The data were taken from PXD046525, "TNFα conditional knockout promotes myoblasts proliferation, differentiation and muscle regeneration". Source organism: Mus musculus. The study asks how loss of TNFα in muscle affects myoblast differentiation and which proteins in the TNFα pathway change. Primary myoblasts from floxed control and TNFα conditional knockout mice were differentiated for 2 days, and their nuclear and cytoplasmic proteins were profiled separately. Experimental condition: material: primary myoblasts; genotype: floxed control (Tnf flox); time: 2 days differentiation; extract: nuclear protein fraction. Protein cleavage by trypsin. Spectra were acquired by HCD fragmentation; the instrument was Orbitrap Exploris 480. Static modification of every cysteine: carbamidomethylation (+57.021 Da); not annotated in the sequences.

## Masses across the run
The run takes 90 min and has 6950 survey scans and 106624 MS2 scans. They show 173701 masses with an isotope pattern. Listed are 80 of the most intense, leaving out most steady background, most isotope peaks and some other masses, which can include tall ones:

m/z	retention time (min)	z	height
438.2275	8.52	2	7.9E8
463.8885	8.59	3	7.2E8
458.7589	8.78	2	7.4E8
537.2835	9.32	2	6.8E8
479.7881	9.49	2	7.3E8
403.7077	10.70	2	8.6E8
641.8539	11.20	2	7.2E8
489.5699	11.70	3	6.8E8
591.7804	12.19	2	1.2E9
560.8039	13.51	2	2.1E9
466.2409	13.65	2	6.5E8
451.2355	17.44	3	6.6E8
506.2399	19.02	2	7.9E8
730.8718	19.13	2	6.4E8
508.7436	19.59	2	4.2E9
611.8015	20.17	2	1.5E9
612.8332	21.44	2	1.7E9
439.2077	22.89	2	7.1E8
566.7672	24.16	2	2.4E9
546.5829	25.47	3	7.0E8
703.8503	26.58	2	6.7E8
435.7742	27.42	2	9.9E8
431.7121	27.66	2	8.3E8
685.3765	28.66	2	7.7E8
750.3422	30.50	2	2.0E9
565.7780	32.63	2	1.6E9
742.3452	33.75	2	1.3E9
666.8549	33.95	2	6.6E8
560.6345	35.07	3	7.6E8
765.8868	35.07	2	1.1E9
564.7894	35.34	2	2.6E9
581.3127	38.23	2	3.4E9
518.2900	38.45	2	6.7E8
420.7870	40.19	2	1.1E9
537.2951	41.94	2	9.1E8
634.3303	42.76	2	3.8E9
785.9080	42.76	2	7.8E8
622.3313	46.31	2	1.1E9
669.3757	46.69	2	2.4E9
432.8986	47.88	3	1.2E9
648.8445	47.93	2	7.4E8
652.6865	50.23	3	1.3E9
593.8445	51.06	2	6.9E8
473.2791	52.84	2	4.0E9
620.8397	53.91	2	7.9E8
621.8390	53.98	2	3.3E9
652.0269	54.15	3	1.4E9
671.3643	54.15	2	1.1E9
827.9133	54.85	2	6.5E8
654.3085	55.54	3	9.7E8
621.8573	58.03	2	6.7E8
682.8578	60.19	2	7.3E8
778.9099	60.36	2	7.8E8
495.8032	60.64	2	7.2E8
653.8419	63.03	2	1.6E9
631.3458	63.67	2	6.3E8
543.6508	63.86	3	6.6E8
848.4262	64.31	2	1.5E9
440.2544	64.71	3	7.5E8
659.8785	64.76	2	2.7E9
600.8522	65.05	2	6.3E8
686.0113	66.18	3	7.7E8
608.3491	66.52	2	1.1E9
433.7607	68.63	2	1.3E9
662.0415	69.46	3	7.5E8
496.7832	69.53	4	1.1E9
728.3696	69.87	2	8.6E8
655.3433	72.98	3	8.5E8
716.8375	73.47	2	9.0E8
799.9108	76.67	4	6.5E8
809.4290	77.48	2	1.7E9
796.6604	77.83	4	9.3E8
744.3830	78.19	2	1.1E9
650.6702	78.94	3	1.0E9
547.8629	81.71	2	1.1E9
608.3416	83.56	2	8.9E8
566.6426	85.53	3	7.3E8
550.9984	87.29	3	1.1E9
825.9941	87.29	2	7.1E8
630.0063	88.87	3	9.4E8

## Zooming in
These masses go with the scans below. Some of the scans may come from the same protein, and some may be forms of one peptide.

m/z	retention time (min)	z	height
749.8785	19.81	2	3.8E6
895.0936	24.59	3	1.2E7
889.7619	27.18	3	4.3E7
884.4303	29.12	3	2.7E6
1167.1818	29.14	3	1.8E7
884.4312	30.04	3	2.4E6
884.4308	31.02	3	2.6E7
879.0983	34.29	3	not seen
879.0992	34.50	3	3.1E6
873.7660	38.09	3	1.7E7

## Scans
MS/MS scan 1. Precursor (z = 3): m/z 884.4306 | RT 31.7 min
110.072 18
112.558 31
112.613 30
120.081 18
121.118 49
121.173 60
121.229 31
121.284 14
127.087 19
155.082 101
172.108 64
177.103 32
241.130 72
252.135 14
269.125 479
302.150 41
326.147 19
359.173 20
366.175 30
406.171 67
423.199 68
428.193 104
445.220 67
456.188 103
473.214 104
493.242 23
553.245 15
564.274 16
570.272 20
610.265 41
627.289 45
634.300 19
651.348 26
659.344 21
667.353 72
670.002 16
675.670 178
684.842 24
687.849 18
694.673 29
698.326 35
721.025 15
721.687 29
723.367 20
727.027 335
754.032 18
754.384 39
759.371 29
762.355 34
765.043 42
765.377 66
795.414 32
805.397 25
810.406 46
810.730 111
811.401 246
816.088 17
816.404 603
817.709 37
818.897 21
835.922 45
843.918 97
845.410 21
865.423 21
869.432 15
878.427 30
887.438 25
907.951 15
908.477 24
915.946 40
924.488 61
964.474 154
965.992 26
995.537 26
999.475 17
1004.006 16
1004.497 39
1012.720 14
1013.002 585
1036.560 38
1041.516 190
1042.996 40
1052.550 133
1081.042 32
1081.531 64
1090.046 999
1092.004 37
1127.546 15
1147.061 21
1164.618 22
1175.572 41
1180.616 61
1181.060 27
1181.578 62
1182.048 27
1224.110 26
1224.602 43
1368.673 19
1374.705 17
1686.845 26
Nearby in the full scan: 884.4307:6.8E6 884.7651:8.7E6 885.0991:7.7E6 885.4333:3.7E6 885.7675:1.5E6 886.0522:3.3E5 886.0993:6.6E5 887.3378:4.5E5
Peak labels:
667.353,y7
754.384,y8 +S
811.401,y9 +G
924.488,y10 +I
995.537,y11 +A
1052.550,y12 +G
1180.616,y13 +Q
659.344,y14++ +H
1374.705,y15 +G
687.849,y15++
723.367,y16++ +A
1686.845,y19 +P[Oxidation]GA
843.918,y19++
887.438,y20++ +S
915.946,y21++ +G
964.474,y22++ +P
1013.002,y23++ +P
1041.516,y24++ +G
1090.046,y25++ +P
1147.061,y26++ +N
1175.572,y27++ +G
1224.110,y28++ +P
816.404,y28+++
865.423,y29+++ +F
302.150,b3 +GFP
359.173,b4 +G
473.214,b5 +N
570.272,b6 +P
627.289,b7 +G
878.427,b10 +PPG
1004.006,y23-H2O++
1004.497,y23-NH3++
1081.042,y25-H2O++
1081.531,y25-NH3++
456.188,b5-NH3
553.245,b6-NH3
610.265,b7-NH3
1182.048,b28-NH3++
177.103,a2
445.220,a5
127.087,PG-CO internal
155.082,PG internal
252.135,PGP internal
269.125,PGN internal
326.147,GNPG internal
423.199,PGNPG internal
493.242,PGPPGS internal
110.072,immonium H
120.081,immonium F
1224.602,y28++ isotope
Putative peptide: GFPGNPGPPGSP[Oxidation]GAAGHQGAIGSP[Oxidation]GPAGPR
Posterior probability: 60%

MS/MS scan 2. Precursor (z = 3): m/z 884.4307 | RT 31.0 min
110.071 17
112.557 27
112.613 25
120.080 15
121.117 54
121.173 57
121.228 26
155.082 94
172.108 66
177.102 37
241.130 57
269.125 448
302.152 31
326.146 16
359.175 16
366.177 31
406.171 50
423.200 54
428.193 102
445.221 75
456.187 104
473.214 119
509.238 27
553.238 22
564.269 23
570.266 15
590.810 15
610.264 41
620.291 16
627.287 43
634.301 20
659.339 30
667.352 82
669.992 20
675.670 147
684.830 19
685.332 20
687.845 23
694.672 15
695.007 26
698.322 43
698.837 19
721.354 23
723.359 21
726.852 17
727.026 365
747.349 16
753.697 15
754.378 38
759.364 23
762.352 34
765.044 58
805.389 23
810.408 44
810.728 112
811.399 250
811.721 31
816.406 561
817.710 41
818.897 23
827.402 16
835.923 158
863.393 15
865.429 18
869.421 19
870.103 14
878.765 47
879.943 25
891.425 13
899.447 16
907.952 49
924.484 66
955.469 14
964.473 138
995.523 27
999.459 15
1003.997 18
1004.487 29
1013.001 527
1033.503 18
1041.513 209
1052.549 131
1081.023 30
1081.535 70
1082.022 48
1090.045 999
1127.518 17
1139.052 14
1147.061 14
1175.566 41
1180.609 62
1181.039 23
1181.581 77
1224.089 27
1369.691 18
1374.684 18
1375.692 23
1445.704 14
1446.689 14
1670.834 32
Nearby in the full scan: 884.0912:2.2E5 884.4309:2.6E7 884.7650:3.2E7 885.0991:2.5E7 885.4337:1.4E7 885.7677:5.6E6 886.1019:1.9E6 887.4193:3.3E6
Peak labels:
667.352,y7
754.378,y8 +S
811.399,y9 +G
924.484,y10 +I
995.523,y11 +A
1052.549,y12 +G
1180.609,y13 +Q
590.810,y13++
659.339,y14++ +H
1374.684,y15 +G
687.845,y15++
1445.704,y16 +A
723.359,y16++
1670.834,y19 +PGA
835.923,y19++
907.952,y21++ +GS
964.473,y22++ +P[Oxidation]
1013.001,y23++ +P
1041.513,y24++ +G
1090.045,y25++ +P
1147.061,y26++ +N
1175.566,y27++ +G
1224.089,y28++ +P
302.152,b3 +GFP
359.175,b4 +G
473.214,b5 +N
570.266,b6 +P
627.287,b7 +G
827.402,y19-NH3++
899.447,y21-NH3++
955.469,y22-H2O++
1003.997,y23-H2O++
1004.487,y23-NH3++
1081.023,y25-H2O++
1081.535,y25-NH3++
456.187,b5-NH3
553.238,b6-NH3
610.264,b7-NH3
177.102,a2
445.221,a5
878.765,parent-NH3+++
155.082,PG internal
269.125,PGN internal
326.146,GNPG internal
366.177,PGNP internal
423.200,PGNPG internal
509.238,PGPP[Oxidation]GS internal
110.071,immonium H
120.080,immonium F
1375.692,y15 isotope
Putative peptide: GFPGNPGPP[Oxidation]GSPGAAGHQGAIGSP[Oxidation]GPAGPR
Posterior probability: 65%

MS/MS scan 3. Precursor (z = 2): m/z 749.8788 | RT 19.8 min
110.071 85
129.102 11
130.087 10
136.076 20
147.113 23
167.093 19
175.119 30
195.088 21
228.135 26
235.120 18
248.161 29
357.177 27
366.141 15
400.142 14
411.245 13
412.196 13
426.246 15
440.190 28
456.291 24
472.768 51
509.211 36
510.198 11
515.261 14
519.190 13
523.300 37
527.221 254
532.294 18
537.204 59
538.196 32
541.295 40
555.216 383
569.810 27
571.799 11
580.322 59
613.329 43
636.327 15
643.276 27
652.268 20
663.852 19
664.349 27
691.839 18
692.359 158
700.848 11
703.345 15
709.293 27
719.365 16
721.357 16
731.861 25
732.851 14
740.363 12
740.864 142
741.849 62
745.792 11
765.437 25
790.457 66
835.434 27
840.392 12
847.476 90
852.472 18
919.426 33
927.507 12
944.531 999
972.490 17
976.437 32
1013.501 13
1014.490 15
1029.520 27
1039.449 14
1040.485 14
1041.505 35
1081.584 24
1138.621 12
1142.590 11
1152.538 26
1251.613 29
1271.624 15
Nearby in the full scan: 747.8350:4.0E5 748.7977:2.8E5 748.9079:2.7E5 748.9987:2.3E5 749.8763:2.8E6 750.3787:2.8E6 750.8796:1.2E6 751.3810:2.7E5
Peak labels:
175.119,y1 +R
426.246,y4 +PGP
523.300,y5 +P
580.322,y6 +G
790.457,y8 +PI
847.476,y9 +G
944.531,y10 +P
472.768,y10++
1081.584,y11 +H
541.295,y11++
1138.621,y12 +G
569.810,y12++
613.329,y13++ +S
663.852,y14++ +T
692.359,y15++ +G
555.216,b6
652.268,b7 +P
709.293,b8 +G
919.426,b10 +PI
976.437,b11 +G
927.507,y10-NH3
400.142,b5-H2O
537.204,b6-H2O
1152.538,b13-H2O
527.221,a6
740.864,parent-H2O++
167.093,GH-CO internal
195.088,GH internal
235.120,HP internal
110.071,immonium H
664.349,y14++ isotope
Putative peptide: DGTSGHPGPIGPPGPR
Posterior probability: 90%
Another precursor seems to contribute: VQELGHGCSALVTK, charge 2, m/z 749.89; its peaks: y1 147.113, b2 228.135, y2 248.161, b3 357.177, y8 835.434, y9 972.490, y10 1029.520, b12 1251.613

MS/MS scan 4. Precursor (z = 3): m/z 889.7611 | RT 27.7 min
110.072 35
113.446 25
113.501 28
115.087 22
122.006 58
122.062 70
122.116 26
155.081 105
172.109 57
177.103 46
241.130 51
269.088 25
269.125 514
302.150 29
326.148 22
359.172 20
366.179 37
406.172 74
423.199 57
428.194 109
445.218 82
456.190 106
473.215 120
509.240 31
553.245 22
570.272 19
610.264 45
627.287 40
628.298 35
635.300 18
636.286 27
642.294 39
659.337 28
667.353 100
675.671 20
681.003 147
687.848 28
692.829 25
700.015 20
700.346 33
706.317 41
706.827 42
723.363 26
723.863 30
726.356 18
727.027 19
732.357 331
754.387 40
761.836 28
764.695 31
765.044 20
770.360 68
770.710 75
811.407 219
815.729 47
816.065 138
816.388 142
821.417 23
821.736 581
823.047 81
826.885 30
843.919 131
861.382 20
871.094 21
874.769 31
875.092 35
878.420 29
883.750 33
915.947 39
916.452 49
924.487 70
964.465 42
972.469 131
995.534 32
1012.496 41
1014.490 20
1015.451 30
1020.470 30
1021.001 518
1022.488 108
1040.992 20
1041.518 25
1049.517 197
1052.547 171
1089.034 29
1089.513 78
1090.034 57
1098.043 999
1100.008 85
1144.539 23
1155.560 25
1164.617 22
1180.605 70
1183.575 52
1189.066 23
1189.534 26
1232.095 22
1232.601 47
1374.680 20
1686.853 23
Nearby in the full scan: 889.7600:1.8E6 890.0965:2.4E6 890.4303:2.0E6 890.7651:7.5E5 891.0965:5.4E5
Peak labels:
667.353,y7
754.387,y8 +S
811.407,y9 +G
924.487,y10 +I
995.534,y11 +A
1052.547,y12 +G
1180.605,y13 +Q
659.337,y14++ +H
1374.680,y15 +G
687.848,y15++
723.363,y16++ +A
1686.853,y19 +P[Oxidation]GA
843.919,y19++
915.947,y21++ +GS
972.469,y22++ +P[Oxidation]
1021.001,y23++ +P
1049.517,y24++ +G
1098.043,y25++ +P
1183.575,y27++ +GN
1232.095,y28++ +P
821.736,y28+++
302.150,b3 +GFP
359.172,b4 +G
473.215,b5 +N
570.272,b6 +P
627.287,b7 +G
878.420,y20-H2O++
1012.496,y23-NH3++
1040.992,y24-NH3++
1089.034,y25-H2O++
1089.513,y25-NH3++
456.190,b5-NH3
553.245,b6-NH3
610.264,b7-NH3
1189.534,b28-H2O++
177.103,a2
445.218,a5
883.750,parent-H2O+++
155.081,PG internal
269.125,PGN internal
326.148,GNPG internal
366.179,PGNP internal
423.199,PGNPG internal
509.240,PGPP[Oxidation]GS internal
110.072,immonium H
723.863,y16++ isotope
916.452,y21++ isotope
1232.601,y28++ isotope
Putative peptide: GFPGNPGPP[Oxidation]GSP[Oxidation]GAAGHQGAIGSP[Oxidation]GPAGPR
Posterior probability: 65%

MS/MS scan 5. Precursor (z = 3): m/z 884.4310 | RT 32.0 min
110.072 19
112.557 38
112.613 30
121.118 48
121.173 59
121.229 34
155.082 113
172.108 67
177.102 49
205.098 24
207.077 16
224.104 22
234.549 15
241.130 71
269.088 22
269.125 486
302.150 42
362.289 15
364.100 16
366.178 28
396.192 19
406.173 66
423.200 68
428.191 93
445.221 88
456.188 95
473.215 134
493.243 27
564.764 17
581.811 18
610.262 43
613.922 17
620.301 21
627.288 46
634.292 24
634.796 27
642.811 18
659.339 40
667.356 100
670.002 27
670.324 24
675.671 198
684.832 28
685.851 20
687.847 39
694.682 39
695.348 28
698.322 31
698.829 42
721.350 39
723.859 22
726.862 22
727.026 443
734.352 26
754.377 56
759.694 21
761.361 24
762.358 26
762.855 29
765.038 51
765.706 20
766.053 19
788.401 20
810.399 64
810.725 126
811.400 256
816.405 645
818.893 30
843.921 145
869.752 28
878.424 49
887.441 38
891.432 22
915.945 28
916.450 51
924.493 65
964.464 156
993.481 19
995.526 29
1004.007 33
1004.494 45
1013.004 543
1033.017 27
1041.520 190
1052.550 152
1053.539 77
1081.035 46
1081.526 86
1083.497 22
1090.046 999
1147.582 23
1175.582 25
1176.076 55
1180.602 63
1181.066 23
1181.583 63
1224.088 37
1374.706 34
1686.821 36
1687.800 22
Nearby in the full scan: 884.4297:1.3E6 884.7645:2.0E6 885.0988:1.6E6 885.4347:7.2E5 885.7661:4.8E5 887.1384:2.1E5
Peak labels:
667.356,y7
754.377,y8 +S
811.400,y9 +G
924.493,y10 +I
995.526,y11 +A
1052.550,y12 +G
1180.602,y13 +Q
659.339,y14++ +H
1374.706,y15 +G
687.847,y15++
1686.821,y19
843.921,y19++
887.441,y20++ +S
915.945,y21++ +G
964.464,y22++ +P
1013.004,y23++ +P
1041.520,y24++ +G
1090.046,y25++ +P
1175.582,y27++ +GN
1224.088,y28++ +P
816.405,y28+++
205.098,b2 +GF
302.150,b3 +P
473.215,b5 +GN
627.288,b7 +PG
878.424,b10 +PPG
581.811,y13-H2O++
1004.007,y23-H2O++
1004.494,y23-NH3++
1081.035,y25-H2O++
1081.526,y25-NH3++
456.188,b5-NH3
610.262,b7-NH3
177.102,a2
445.221,a5
155.082,PG internal
269.125,PGN internal
366.178,PGNP internal
423.200,PGNPG internal
493.243,PGPPGS internal
110.072,immonium H
916.450,y21++ isotope
1176.076,y27++ isotope
Putative peptide: GFPGNPGPPGSP[Oxidation]GAAGHQGAIGSP[Oxidation]GPAGPR
Posterior probability: 60%

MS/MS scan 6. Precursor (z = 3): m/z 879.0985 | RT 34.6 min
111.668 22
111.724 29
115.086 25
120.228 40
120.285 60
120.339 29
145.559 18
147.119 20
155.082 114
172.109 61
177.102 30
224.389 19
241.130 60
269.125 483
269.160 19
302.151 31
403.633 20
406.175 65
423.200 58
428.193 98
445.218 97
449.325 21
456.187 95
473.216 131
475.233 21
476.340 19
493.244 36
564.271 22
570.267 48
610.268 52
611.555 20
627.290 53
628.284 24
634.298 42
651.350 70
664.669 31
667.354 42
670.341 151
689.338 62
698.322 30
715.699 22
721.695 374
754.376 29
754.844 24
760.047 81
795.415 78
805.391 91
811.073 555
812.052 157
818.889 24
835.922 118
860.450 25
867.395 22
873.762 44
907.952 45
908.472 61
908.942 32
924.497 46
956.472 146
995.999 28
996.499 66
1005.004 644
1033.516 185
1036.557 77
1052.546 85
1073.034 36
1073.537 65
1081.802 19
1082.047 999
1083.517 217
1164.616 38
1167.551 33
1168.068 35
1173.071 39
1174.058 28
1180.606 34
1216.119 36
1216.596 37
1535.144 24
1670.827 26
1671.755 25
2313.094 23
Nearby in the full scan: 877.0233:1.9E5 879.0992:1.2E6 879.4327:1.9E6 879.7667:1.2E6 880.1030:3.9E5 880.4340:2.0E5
Peak labels:
667.354,y7
754.376,y8 +S
924.497,y10 +IG
1052.546,y12 +GA
1180.606,y13 +Q
1670.827,y19
835.922,y19++
907.952,y21++ +GS
956.472,y22++ +P
1005.004,y23++ +P
1033.516,y24++ +G
1082.047,y25++ +P
1216.119,y28++ +PGN
811.073,y28+++
302.151,b3 +GFP
473.216,b5 +GN
570.267,b6 +P
627.290,b7 +G
995.999,y23-H2O++
996.499,y23-NH3++
1073.034,y25-H2O++
1073.537,y25-NH3++
456.187,b5-NH3
610.268,b7-NH3
1174.058,b28-NH3++
177.102,a2
445.218,a5
155.082,PG internal
269.125,PGN internal
423.200,PGNPG internal
493.244,PGPPGS internal
Putative peptide: GFPGNPGPPGSPGAAGHQGAIGSP[Oxidation]GPAGPR
Posterior probability: 35%

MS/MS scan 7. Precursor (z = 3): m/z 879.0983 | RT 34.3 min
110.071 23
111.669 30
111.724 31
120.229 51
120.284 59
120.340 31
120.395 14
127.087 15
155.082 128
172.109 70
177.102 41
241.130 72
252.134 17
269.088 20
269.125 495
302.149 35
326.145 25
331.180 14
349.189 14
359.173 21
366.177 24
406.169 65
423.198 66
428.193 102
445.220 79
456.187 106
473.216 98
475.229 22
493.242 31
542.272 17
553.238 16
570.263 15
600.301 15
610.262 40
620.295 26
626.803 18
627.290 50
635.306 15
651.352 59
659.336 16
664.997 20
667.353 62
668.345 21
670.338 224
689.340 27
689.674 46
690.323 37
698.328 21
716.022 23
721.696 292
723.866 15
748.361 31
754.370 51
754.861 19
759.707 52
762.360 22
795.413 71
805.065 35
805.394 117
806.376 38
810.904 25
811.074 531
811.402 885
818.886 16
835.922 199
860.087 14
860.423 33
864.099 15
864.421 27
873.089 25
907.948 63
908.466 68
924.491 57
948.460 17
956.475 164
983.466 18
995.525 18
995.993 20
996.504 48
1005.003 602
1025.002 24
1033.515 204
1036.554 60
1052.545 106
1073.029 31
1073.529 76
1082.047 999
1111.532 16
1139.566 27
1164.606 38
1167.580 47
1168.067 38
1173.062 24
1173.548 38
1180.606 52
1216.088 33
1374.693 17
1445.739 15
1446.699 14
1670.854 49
Peak labels:
667.353,y7
754.370,y8 +S
811.402,y9 +G
924.491,y10 +I
995.525,y11 +A
1052.545,y12 +G
1180.606,y13 +Q
659.336,y14++ +H
1374.693,y15 +G
1445.739,y16 +A
1670.854,y19 +PGA
835.922,y19++
907.948,y21++ +GS
956.475,y22++ +P
1005.003,y23++ +P
1033.515,y24++ +G
1082.047,y25++ +P
1167.580,y27++ +GN
1216.088,y28++ +P
860.087,y29+++ +F
302.149,b3 +GFP
359.173,b4 +G
473.216,b5 +N
570.263,b6 +P
627.290,b7 +G
995.993,y23-H2O++
996.504,y23-NH3++
1025.002,y24-NH3++
1073.029,y25-H2O++
1073.529,y25-NH3++
456.187,b5-NH3
553.238,b6-NH3
610.262,b7-NH3
1173.548,b14-NH3
177.102,a2
445.220,a5
542.272,a6
873.089,parent-H2O+++
127.087,PG-CO internal
155.082,PG internal
252.134,PGP internal
269.125,PGN internal
326.145,GNPG internal
349.189,PGPP internal
366.177,PGNP internal
423.198,PGNPG internal
493.242,PGPPGS internal
110.071,immonium H
860.423,y29+++ isotope
Putative peptide: GFPGNPGPPGSPGAAGHQGAIGSP[Oxidation]GPAGPR
Posterior probability: 65%

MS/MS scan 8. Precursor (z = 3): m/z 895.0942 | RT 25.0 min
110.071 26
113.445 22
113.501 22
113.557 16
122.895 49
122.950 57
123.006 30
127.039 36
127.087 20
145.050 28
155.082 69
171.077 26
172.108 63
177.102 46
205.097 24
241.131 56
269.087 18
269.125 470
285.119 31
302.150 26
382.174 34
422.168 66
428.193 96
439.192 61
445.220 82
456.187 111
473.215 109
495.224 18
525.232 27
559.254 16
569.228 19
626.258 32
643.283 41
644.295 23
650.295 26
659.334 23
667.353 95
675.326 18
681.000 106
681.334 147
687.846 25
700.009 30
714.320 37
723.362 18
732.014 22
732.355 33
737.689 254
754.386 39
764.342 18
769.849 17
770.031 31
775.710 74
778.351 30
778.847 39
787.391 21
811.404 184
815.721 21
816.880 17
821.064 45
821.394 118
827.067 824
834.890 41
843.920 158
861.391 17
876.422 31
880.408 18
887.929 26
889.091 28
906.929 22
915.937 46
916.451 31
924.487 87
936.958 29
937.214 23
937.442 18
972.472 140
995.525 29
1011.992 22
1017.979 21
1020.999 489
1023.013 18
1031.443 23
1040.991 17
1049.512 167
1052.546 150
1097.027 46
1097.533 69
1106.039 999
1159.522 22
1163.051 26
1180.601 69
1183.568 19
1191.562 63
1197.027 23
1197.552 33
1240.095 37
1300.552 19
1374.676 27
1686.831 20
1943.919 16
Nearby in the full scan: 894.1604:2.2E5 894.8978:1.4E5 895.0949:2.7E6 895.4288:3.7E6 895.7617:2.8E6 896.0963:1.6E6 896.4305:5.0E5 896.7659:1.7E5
Peak labels:
667.353,y7
754.386,y8 +S
811.404,y9 +G
924.487,y10 +I
995.525,y11 +A
1052.546,y12 +G
1180.601,y13 +Q
659.334,y14++ +H
1374.676,y15 +G
687.846,y15++
723.362,y16++ +A
787.391,y18++ +GA
1686.831,y19 +P[Oxidation]
843.920,y19++
915.937,y21++ +GS
1943.919,y22 +P[Oxidation]
972.472,y22++
1020.999,y23++ +P
1049.512,y24++ +G
1106.039,y25++ +P[Oxidation]
1163.051,y26++ +N
1191.562,y27++ +G
1240.095,y28++ +P
205.097,b2 +GF
302.150,b3 +P
473.215,b5 +GN
643.283,b7 +P[Oxidation]G
906.929,y21-H2O++
1011.992,y23-H2O++
1040.991,y24-NH3++
1097.027,y25-H2O++
1097.533,y25-NH3++
456.187,b5-NH3
569.228,b6-NH3
626.258,b7-NH3
1197.552,b28-H2O++
177.102,a2
445.220,a5
889.091,parent-H2O+++
127.087,PG-CO internal
155.082,PG internal
171.077,P[Oxidation]G internal
269.125,PGN internal
285.119,GNP[Oxidation] internal
382.174,PGNP[Oxidation] internal
439.192,PGNP[Oxidation]G internal
525.232,P[Oxidation]GPP[Oxidation]GS internal
110.071,immonium H
Putative peptide: GFPGNP[Oxidation]GPP[Oxidation]GSP[Oxidation]GAAGHQGAIGSP[Oxidation]GPAGPR
Posterior probability: 65%

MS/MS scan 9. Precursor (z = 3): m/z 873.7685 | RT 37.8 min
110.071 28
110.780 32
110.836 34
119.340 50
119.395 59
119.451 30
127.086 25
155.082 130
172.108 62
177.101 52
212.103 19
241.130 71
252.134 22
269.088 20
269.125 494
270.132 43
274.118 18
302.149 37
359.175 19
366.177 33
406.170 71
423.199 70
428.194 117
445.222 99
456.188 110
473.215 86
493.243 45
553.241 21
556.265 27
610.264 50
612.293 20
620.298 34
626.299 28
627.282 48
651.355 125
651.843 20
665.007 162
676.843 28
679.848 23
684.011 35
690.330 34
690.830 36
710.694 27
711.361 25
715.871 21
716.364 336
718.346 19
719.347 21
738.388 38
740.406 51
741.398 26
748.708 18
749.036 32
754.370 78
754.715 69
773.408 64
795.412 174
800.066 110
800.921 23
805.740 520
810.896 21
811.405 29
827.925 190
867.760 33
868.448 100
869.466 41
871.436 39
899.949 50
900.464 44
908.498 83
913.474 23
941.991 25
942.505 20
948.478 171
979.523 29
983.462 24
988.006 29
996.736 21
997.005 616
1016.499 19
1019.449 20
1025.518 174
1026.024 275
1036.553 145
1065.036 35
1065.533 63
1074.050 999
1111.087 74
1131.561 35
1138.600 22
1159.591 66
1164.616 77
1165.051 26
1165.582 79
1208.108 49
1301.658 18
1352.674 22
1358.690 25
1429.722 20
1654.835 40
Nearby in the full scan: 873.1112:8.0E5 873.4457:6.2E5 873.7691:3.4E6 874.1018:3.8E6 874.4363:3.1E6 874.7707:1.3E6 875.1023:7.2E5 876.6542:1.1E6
Peak labels:
651.355,y7
738.388,y8 +S
795.412,y9 +G
908.498,y10 +I
979.523,y11 +A
1036.553,y12 +G
1164.616,y13 +Q
1301.658,y14 +H
1358.690,y15 +G
679.848,y15++
1429.722,y16 +A
1654.835,y19 +PGA
827.925,y19++
871.436,y20++ +S
899.949,y21++ +G
948.478,y22++ +P
997.005,y23++ +P
1025.518,y24++ +G
1074.050,y25++ +P
1159.591,y27++ +GN
1208.108,y28++ +P
805.740,y28+++
302.149,b3 +GFP
359.175,b4 +G
473.215,b5 +N
627.282,b7 +PG
988.006,y23-H2O++
1016.499,y24-H2O++
1065.036,y25-H2O++
1065.533,y25-NH3++
456.188,b5-NH3
553.241,b6-NH3
610.264,b7-NH3
719.347,b17-H2O++
177.101,a2
445.222,a5
867.760,parent-H2O+++
127.086,PG-CO internal
155.082,PG internal
212.103,NP internal
252.134,PGP internal
269.125,PGN internal
366.177,PGNP internal
423.199,PGNPG internal
493.243,PGPPGS internal
110.071,immonium H
1026.024,y24++ isotope
Putative peptide: GFPGNPGPPGSPGAAGHQGAIGSPGPAGPR
Posterior probability: 99%

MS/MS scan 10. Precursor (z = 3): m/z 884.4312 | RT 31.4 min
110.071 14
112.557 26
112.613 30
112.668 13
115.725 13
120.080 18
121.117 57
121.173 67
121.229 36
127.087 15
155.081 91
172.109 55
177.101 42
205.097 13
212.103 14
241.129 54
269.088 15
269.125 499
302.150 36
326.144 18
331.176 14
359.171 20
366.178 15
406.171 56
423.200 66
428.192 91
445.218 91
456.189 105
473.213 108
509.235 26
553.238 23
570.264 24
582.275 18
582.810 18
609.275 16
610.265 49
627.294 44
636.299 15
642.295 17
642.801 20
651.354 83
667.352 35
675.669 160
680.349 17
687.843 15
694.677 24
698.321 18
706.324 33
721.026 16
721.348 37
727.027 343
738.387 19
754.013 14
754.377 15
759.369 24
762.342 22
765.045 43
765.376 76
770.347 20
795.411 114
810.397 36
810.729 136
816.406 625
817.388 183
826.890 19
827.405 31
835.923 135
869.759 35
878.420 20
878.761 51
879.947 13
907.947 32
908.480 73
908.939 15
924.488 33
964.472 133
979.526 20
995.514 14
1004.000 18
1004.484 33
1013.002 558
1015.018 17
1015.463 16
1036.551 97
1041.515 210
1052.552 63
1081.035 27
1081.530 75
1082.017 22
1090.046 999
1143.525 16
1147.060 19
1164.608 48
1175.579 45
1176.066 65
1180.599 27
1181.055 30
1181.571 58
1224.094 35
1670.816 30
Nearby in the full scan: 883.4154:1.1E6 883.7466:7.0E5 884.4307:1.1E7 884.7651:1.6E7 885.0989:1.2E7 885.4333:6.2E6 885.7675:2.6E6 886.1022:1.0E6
Compared with scan 9, the neutral mass is about 31.99 Da heavier. Shared peaks include that scan's b7, y7, y8, y9, y10, y11, y12 and y13. Moved by the same mass, divided by the ion's charge: scan 9's y22++ to 964.472, y23++ to 1013.002, y24++ to 1041.515, y25++ to 1090.046, y27++ to 1175.579.
Peak labels:
651.354,y7
738.387,y8 +S
795.411,y9 +G
908.480,y10 +I
979.526,y11 +A
1036.551,y12 +G
1164.608,y13 +Q
582.810,y13++
1670.816,y19
835.923,y19++
907.947,y21++ +GS
964.472,y22++ +P[Oxidation]
1013.002,y23++ +P
1041.515,y24++ +G
1090.046,y25++ +P
1147.060,y26++ +N
1175.579,y27++ +G
1224.094,y28++ +P
205.097,b2 +GF
302.150,b3 +P
359.171,b4 +G
473.213,b5 +N
570.264,b6 +P
627.294,b7 +G
827.405,y19-NH3++
1004.000,y23-H2O++
1004.484,y23-NH3++
1081.035,y25-H2O++
1081.530,y25-NH3++
456.189,b5-NH3
553.238,b6-NH3
609.275,b7-H2O
610.265,b7-NH3
706.324,b8-H2O
1181.571,b28-H2O++
177.101,a2
331.176,a4
445.218,a5
878.420,parent-H2O+++
878.761,parent-NH3+++
127.087,PG-CO internal
155.081,PG internal
212.103,NP internal
269.125,PGN internal
326.144,GNPG internal
366.178,PGNP internal
423.200,PGNPG internal
509.235,PGPP[Oxidation]GS internal
110.071,immonium H
120.080,immonium F
Putative peptide: GFPGNPGPP[Oxidation]GSP[Oxidation]GAAGHQGAIGSPGPAGPR
Posterior probability: 70%
Lower-ranked matches: GFPGNPGPP[Oxidation]GSPGAAGH[Oxidation]QGAIGSPGPAGPR (5%)
The site of the modification is ambiguous.

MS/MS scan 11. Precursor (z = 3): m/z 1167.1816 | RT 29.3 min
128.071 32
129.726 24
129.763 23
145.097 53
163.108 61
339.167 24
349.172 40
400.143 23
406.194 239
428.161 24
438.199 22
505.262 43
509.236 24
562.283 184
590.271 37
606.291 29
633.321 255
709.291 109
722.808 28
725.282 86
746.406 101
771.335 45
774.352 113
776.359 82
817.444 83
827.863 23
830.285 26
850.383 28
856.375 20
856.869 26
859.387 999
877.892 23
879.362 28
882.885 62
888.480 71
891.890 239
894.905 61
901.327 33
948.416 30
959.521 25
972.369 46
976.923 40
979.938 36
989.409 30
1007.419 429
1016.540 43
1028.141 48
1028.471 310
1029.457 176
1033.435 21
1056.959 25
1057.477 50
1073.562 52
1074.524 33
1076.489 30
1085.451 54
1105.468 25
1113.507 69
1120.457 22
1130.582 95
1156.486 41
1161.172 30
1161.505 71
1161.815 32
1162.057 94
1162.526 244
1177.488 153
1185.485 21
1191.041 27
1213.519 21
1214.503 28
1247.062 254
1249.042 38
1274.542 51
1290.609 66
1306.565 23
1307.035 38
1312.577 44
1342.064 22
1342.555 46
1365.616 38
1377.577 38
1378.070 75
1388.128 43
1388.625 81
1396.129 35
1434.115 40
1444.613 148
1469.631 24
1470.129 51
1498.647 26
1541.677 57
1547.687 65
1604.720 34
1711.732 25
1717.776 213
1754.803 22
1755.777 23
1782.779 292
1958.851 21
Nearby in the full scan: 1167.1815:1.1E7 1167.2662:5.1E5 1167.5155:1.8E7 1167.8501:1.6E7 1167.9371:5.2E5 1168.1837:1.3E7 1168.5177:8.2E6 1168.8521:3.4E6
Peak labels: -
Putative peptide: no peptide assigned

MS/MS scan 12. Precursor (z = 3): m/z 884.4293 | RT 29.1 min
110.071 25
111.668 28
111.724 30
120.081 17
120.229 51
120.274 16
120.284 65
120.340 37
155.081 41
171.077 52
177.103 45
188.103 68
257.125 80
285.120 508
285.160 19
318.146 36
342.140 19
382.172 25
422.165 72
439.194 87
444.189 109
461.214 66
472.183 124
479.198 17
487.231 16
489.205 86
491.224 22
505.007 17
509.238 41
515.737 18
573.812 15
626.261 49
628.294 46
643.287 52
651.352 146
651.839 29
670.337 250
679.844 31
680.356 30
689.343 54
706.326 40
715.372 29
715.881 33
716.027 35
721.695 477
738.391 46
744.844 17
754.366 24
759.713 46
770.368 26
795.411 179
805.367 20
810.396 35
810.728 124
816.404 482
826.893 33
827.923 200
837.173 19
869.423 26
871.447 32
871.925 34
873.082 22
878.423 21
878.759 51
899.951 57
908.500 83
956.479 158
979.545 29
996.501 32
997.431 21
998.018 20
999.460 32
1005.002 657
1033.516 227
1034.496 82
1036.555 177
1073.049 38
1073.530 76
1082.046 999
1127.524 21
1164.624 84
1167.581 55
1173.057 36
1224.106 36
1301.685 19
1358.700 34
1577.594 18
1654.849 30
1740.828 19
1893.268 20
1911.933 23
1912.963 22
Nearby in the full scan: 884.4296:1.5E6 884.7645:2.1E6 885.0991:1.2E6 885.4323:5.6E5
Relative to scan 9, this peptide measures about 31.98 Da heavier. Shared peaks include that scan's y13, y14, y15, y15++, y19, y19++, y20++ and y21++. Moved by the same mass, divided by the ion's charge: scan 9's y28++ to 1224.106, y28+++ to 816.404.
Peak labels:
651.352,y7
738.391,y8 +S
795.411,y9 +G
908.500,y10 +I
979.545,y11 +A
1036.555,y12 +G
1164.624,y13 +Q
1301.685,y14 +H
1358.700,y15 +G
679.844,y15++
715.372,y16++ +A
1654.849,y19 +PGA
827.923,y19++
871.447,y20++ +S
899.951,y21++ +G
1911.933,y22 +P[Oxidation]
956.479,y22++
1005.002,y23++ +P
1033.516,y24++ +G
1082.046,y25++ +P
1167.581,y27++ +GN
1224.106,y28++ +P[Oxidation]
816.404,y28+++
318.146,b3 +GFP[Oxidation]
489.205,b5 +GN
643.287,b7 +PG
997.431,b11
573.812,y13-H2O++
996.501,y23-NH3++
1073.049,y25-H2O++
1073.530,y25-NH3++
472.183,b5-NH3
626.261,b7-NH3
177.103,a2
461.214,a5
878.423,parent-H2O+++
878.759,parent-NH3+++
155.081,PG internal
171.077,P[Oxidation]G internal
257.125,QGA internal
285.120,P[Oxidation]GN internal
382.172,P[Oxidation]GNP internal
439.194,P[Oxidation]GNPG internal
509.238,PGPP[Oxidation]GS internal
110.071,immonium H
120.081,immonium F
Putative peptide: GFP[Oxidation]GNPGPP[Oxidation]GSPGAAGHQGAIGSPGPAGPR
Posterior probability: 90%

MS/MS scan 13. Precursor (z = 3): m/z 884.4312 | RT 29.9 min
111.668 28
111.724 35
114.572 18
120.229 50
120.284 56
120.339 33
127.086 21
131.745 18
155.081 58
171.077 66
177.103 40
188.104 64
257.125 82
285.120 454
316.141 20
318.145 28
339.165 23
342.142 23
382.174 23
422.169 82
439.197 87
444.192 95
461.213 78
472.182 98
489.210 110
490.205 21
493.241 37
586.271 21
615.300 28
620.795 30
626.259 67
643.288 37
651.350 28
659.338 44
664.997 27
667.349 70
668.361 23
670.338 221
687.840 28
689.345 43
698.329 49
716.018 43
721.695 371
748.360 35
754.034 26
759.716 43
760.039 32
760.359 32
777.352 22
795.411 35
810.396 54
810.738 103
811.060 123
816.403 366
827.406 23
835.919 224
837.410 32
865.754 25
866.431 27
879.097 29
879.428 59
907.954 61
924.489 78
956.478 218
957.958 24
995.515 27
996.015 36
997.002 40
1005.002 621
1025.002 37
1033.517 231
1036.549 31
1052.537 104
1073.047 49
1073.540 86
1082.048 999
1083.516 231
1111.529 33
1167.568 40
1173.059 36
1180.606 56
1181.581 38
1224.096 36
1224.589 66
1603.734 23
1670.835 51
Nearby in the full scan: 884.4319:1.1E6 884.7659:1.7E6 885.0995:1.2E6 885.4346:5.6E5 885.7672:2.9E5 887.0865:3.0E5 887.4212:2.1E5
Same precursor as scan 12. A modification may sit on another residue here, which would move the fragments between the two sites. Shared peaks include scan 12's b7, y22++, y23++, y24++, y25++, y27++, y28++ and y28+++.
Peak labels:
667.349,y7
924.489,y10 +IGS
995.515,y11 +A
1052.537,y12 +G
1180.606,y13 +Q
659.338,y14++ +H
687.840,y15++ +G
1670.835,y19
835.919,y19++
879.428,y20++ +S
907.954,y21++ +G
956.478,y22++ +P
1005.002,y23++ +P
1033.517,y24++ +G
1082.048,y25++ +P
1167.568,y27++ +GN
1224.096,y28++ +P[Oxidation]
816.403,y28+++
318.145,b3 +GFP[Oxidation]
489.210,b5 +GN
586.271,b6 +P
643.288,b7 +G
827.406,y19-NH3++
996.015,y23-H2O++
1025.002,y24-NH3++
1073.047,y25-H2O++
1073.540,y25-NH3++
472.182,b5-NH3
626.259,b7-NH3
177.103,a2
461.213,a5
127.086,PG-CO internal
155.081,PG internal
171.077,P[Oxidation]G internal
257.125,QGA internal
285.120,P[Oxidation]GN internal
339.165,PPGS internal
382.174,P[Oxidation]GNP internal
439.197,P[Oxidation]GNPG internal
493.241,PGPPGS internal
1224.589,y28++ isotope
Putative peptide: GFP[Oxidation]GNPGPPGSPGAAGHQGAIGSP[Oxidation]GPAGPR
Posterior probability: 65%

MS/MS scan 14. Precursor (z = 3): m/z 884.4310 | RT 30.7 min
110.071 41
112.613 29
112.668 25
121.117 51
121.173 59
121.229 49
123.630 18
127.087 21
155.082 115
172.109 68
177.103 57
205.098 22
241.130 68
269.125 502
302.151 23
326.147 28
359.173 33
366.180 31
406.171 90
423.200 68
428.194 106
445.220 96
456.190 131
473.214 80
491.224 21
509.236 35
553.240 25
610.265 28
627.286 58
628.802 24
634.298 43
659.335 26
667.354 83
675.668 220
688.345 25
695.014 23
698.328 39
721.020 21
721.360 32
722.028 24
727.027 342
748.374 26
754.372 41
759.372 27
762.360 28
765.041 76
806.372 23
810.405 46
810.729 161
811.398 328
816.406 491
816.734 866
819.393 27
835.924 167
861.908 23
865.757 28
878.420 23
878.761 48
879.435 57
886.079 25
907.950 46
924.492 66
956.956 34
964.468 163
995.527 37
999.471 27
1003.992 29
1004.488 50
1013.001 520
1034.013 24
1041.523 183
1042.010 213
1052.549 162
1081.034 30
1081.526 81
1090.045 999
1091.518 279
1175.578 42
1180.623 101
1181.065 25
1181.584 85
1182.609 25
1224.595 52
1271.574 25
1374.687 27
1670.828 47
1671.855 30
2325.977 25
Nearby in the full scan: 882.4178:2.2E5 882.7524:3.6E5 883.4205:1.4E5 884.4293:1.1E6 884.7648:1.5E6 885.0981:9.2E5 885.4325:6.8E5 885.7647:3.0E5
Relative to scan 9, the neutral mass is about 31.99 Da heavier. The peaks in common include scan 9's b3, b4, b5 and b7. Moved by the same mass, divided by the ion's charge: that scan's y22++ to 964.468, y23++ to 1013.001, y24++ to 1041.523, y25++ to 1090.045, y27++ to 1175.578.
Peak labels:
667.354,y7
754.372,y8 +S
811.398,y9 +G
924.492,y10 +I
995.527,y11 +A
1052.549,y12 +G
1180.623,y13 +Q
659.335,y14++ +H
1374.687,y15 +G
1670.828,y19
835.924,y19++
879.435,y20++ +S
907.950,y21++ +G
964.468,y22++ +P[Oxidation]
1013.001,y23++ +P
1041.523,y24++ +G
1090.045,y25++ +P
1175.578,y27++ +GN
205.098,b2 +GF
302.151,b3 +P
359.173,b4 +G
473.214,b5 +N
627.286,b7 +PG
1003.992,y23-H2O++
1004.488,y23-NH3++
1081.034,y25-H2O++
1081.526,y25-NH3++
456.190,b5-NH3
553.240,b6-NH3
610.265,b7-NH3
819.393,b9-H2O
177.103,a2
445.220,a5
878.420,parent-H2O+++
878.761,parent-NH3+++
127.087,PG-CO internal
155.082,PG internal
269.125,PGN internal
326.147,GNPG internal
366.180,PGNP internal
423.200,PGNPG internal
509.236,PGPP[Oxidation]GS internal
110.071,immonium H
Putative peptide: GFPGNPGPP[Oxidation]GSPGAAGHQGAIGSP[Oxidation]GPAGPR
Posterior probability: 65%

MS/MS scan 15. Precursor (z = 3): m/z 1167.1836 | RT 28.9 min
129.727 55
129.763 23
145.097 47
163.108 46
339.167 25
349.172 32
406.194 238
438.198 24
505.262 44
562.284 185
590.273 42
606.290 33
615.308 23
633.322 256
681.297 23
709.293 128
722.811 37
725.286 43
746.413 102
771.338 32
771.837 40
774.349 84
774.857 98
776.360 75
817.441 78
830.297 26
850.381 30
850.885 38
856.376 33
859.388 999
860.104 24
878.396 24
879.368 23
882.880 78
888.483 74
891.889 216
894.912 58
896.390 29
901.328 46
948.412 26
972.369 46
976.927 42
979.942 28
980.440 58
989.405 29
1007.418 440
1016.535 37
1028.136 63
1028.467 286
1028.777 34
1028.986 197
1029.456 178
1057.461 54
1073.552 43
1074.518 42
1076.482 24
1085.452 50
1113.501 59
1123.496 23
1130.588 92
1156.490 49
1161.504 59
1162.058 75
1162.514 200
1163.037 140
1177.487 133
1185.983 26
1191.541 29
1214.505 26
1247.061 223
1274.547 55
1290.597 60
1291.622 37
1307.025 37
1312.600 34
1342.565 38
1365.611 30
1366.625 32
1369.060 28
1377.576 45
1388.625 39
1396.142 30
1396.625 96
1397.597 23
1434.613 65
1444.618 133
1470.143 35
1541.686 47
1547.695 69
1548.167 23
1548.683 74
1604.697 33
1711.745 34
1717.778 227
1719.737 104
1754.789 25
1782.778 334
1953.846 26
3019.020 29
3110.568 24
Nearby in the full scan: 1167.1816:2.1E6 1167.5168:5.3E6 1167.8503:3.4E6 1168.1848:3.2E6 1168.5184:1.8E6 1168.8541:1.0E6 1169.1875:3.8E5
Peak labels: -
Putative peptide: no reliable match

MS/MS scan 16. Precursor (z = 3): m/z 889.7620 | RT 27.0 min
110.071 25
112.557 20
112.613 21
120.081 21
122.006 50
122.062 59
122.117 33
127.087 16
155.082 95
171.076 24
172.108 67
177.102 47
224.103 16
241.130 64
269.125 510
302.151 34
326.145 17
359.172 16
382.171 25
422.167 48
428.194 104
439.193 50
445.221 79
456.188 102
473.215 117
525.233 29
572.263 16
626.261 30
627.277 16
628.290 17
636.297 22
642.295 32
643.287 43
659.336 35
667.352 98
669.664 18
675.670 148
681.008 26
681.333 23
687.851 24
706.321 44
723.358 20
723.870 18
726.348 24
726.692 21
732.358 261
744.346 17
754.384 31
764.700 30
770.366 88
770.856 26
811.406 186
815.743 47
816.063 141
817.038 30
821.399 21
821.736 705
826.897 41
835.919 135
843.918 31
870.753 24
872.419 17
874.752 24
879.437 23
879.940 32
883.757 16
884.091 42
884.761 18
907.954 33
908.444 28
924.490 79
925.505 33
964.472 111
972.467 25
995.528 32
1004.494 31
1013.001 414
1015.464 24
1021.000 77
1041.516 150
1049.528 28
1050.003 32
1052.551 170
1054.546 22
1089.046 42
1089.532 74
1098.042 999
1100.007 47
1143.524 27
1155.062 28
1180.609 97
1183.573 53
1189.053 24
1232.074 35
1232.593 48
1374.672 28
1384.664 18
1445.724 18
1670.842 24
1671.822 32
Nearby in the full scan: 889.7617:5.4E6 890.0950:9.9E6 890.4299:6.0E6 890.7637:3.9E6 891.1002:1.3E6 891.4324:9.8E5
Against scan 12, this peptide measures about 16.00 Da heavier. Shared peaks include scan 12's b7. Moved by the same mass: that scan's y7 to 667.352, y8 to 754.384, y9 to 811.406, y10 to 924.490, y11 to 995.528.
Peak labels:
667.352,y7
754.384,y8 +S
811.406,y9 +G
924.490,y10 +I
995.528,y11 +A
1052.551,y12 +G
1180.609,y13 +Q
659.336,y14++ +H
1374.672,y15 +G
687.851,y15++
1445.724,y16 +A
723.358,y16++
1670.842,y19 +PGA
835.919,y19++
879.437,y20++ +S
907.954,y21++ +G
964.472,y22++ +P[Oxidation]
1013.001,y23++ +P
1041.516,y24++ +G
1098.042,y25++ +P[Oxidation]
1155.062,y26++ +N
1183.573,y27++ +G
821.736,y28+++ +P
870.753,y29+++ +F
302.151,b3 +GFP
359.172,b4 +G
473.215,b5 +N
643.287,b7 +P[Oxidation]G
744.346,b17++
1004.494,y23-NH3++
1089.532,y25-NH3++
456.188,b5-NH3
626.261,b7-NH3
177.102,a2
445.221,a5
883.757,parent-H2O+++
884.091,parent-NH3+++
127.087,PG-CO internal
155.082,PG internal
171.076,P[Oxidation]G internal
269.125,PGN internal
382.171,PGNP[Oxidation] internal
439.193,PGNP[Oxidation]G internal
525.233,P[Oxidation]GPP[Oxidation]GS internal
110.071,immonium H
120.081,immonium F
879.940,y20++ isotope
Putative peptide: GFPGNP[Oxidation]GPP[Oxidation]GSPGAAGHQGAIGSP[Oxidation]GPAGPR
Posterior probability: 65%

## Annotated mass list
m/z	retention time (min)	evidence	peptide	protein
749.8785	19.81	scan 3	DGTSGHPGPIGPPGPR	Col3a1
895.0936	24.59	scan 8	GFPGNP[Oxidation]GPP[Oxidation]GSP[Oxidation]GAAGHQGAIGSP[Oxidation]GPAGPR (uncertain)	Col3a1, if the peptide is right
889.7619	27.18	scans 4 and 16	GFPGNP[Oxidation]GPP[Oxidation]GSPGAAGHQGAIGSP[Oxidation]GPAGPR (uncertain)	Col3a1, if the peptide is right
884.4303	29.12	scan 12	GFP[Oxidation]GNPGPP[Oxidation]GSPGAAGHQGAIGSPGPAGPR	Col3a1
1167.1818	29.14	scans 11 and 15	no label	-
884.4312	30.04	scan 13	GFP[Oxidation]GNPGPPGSPGAAGHQGAIGSP[Oxidation]GPAGPR (uncertain)	Col3a1, if the peptide is right
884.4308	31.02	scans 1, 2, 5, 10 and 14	GFPGNPGPP[Oxidation]GSP[Oxidation]GAAGHQGAIGSPGPAGPR (uncertain)	Col3a1, if the peptide is right
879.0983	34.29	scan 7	GFPGNPGPPGSPGAAGHQGAIGSP[Oxidation]GPAGPR (uncertain)	Col3a1, if the peptide is right
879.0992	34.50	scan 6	GFPGNPGPPGSPGAAGHQGAIGSP[Oxidation]GPAGPR (only a guess)	Col3a1, if the peptide is right
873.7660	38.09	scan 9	GFPGNPGPPGSPGAAGHQGAIGSPGPAGPR	Col3a1

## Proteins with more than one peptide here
- Scans 3, 9 and 12: 2 peptides of Collagen alpha-1(III) chain (Col3a1, P08121). These scans cover residues 1109-1138 and 1150-1165 of its 1464 residues. Scans 1, 2, 4, 5, 6, 7, 8, 10, 13, 14 and 16 may belong here too.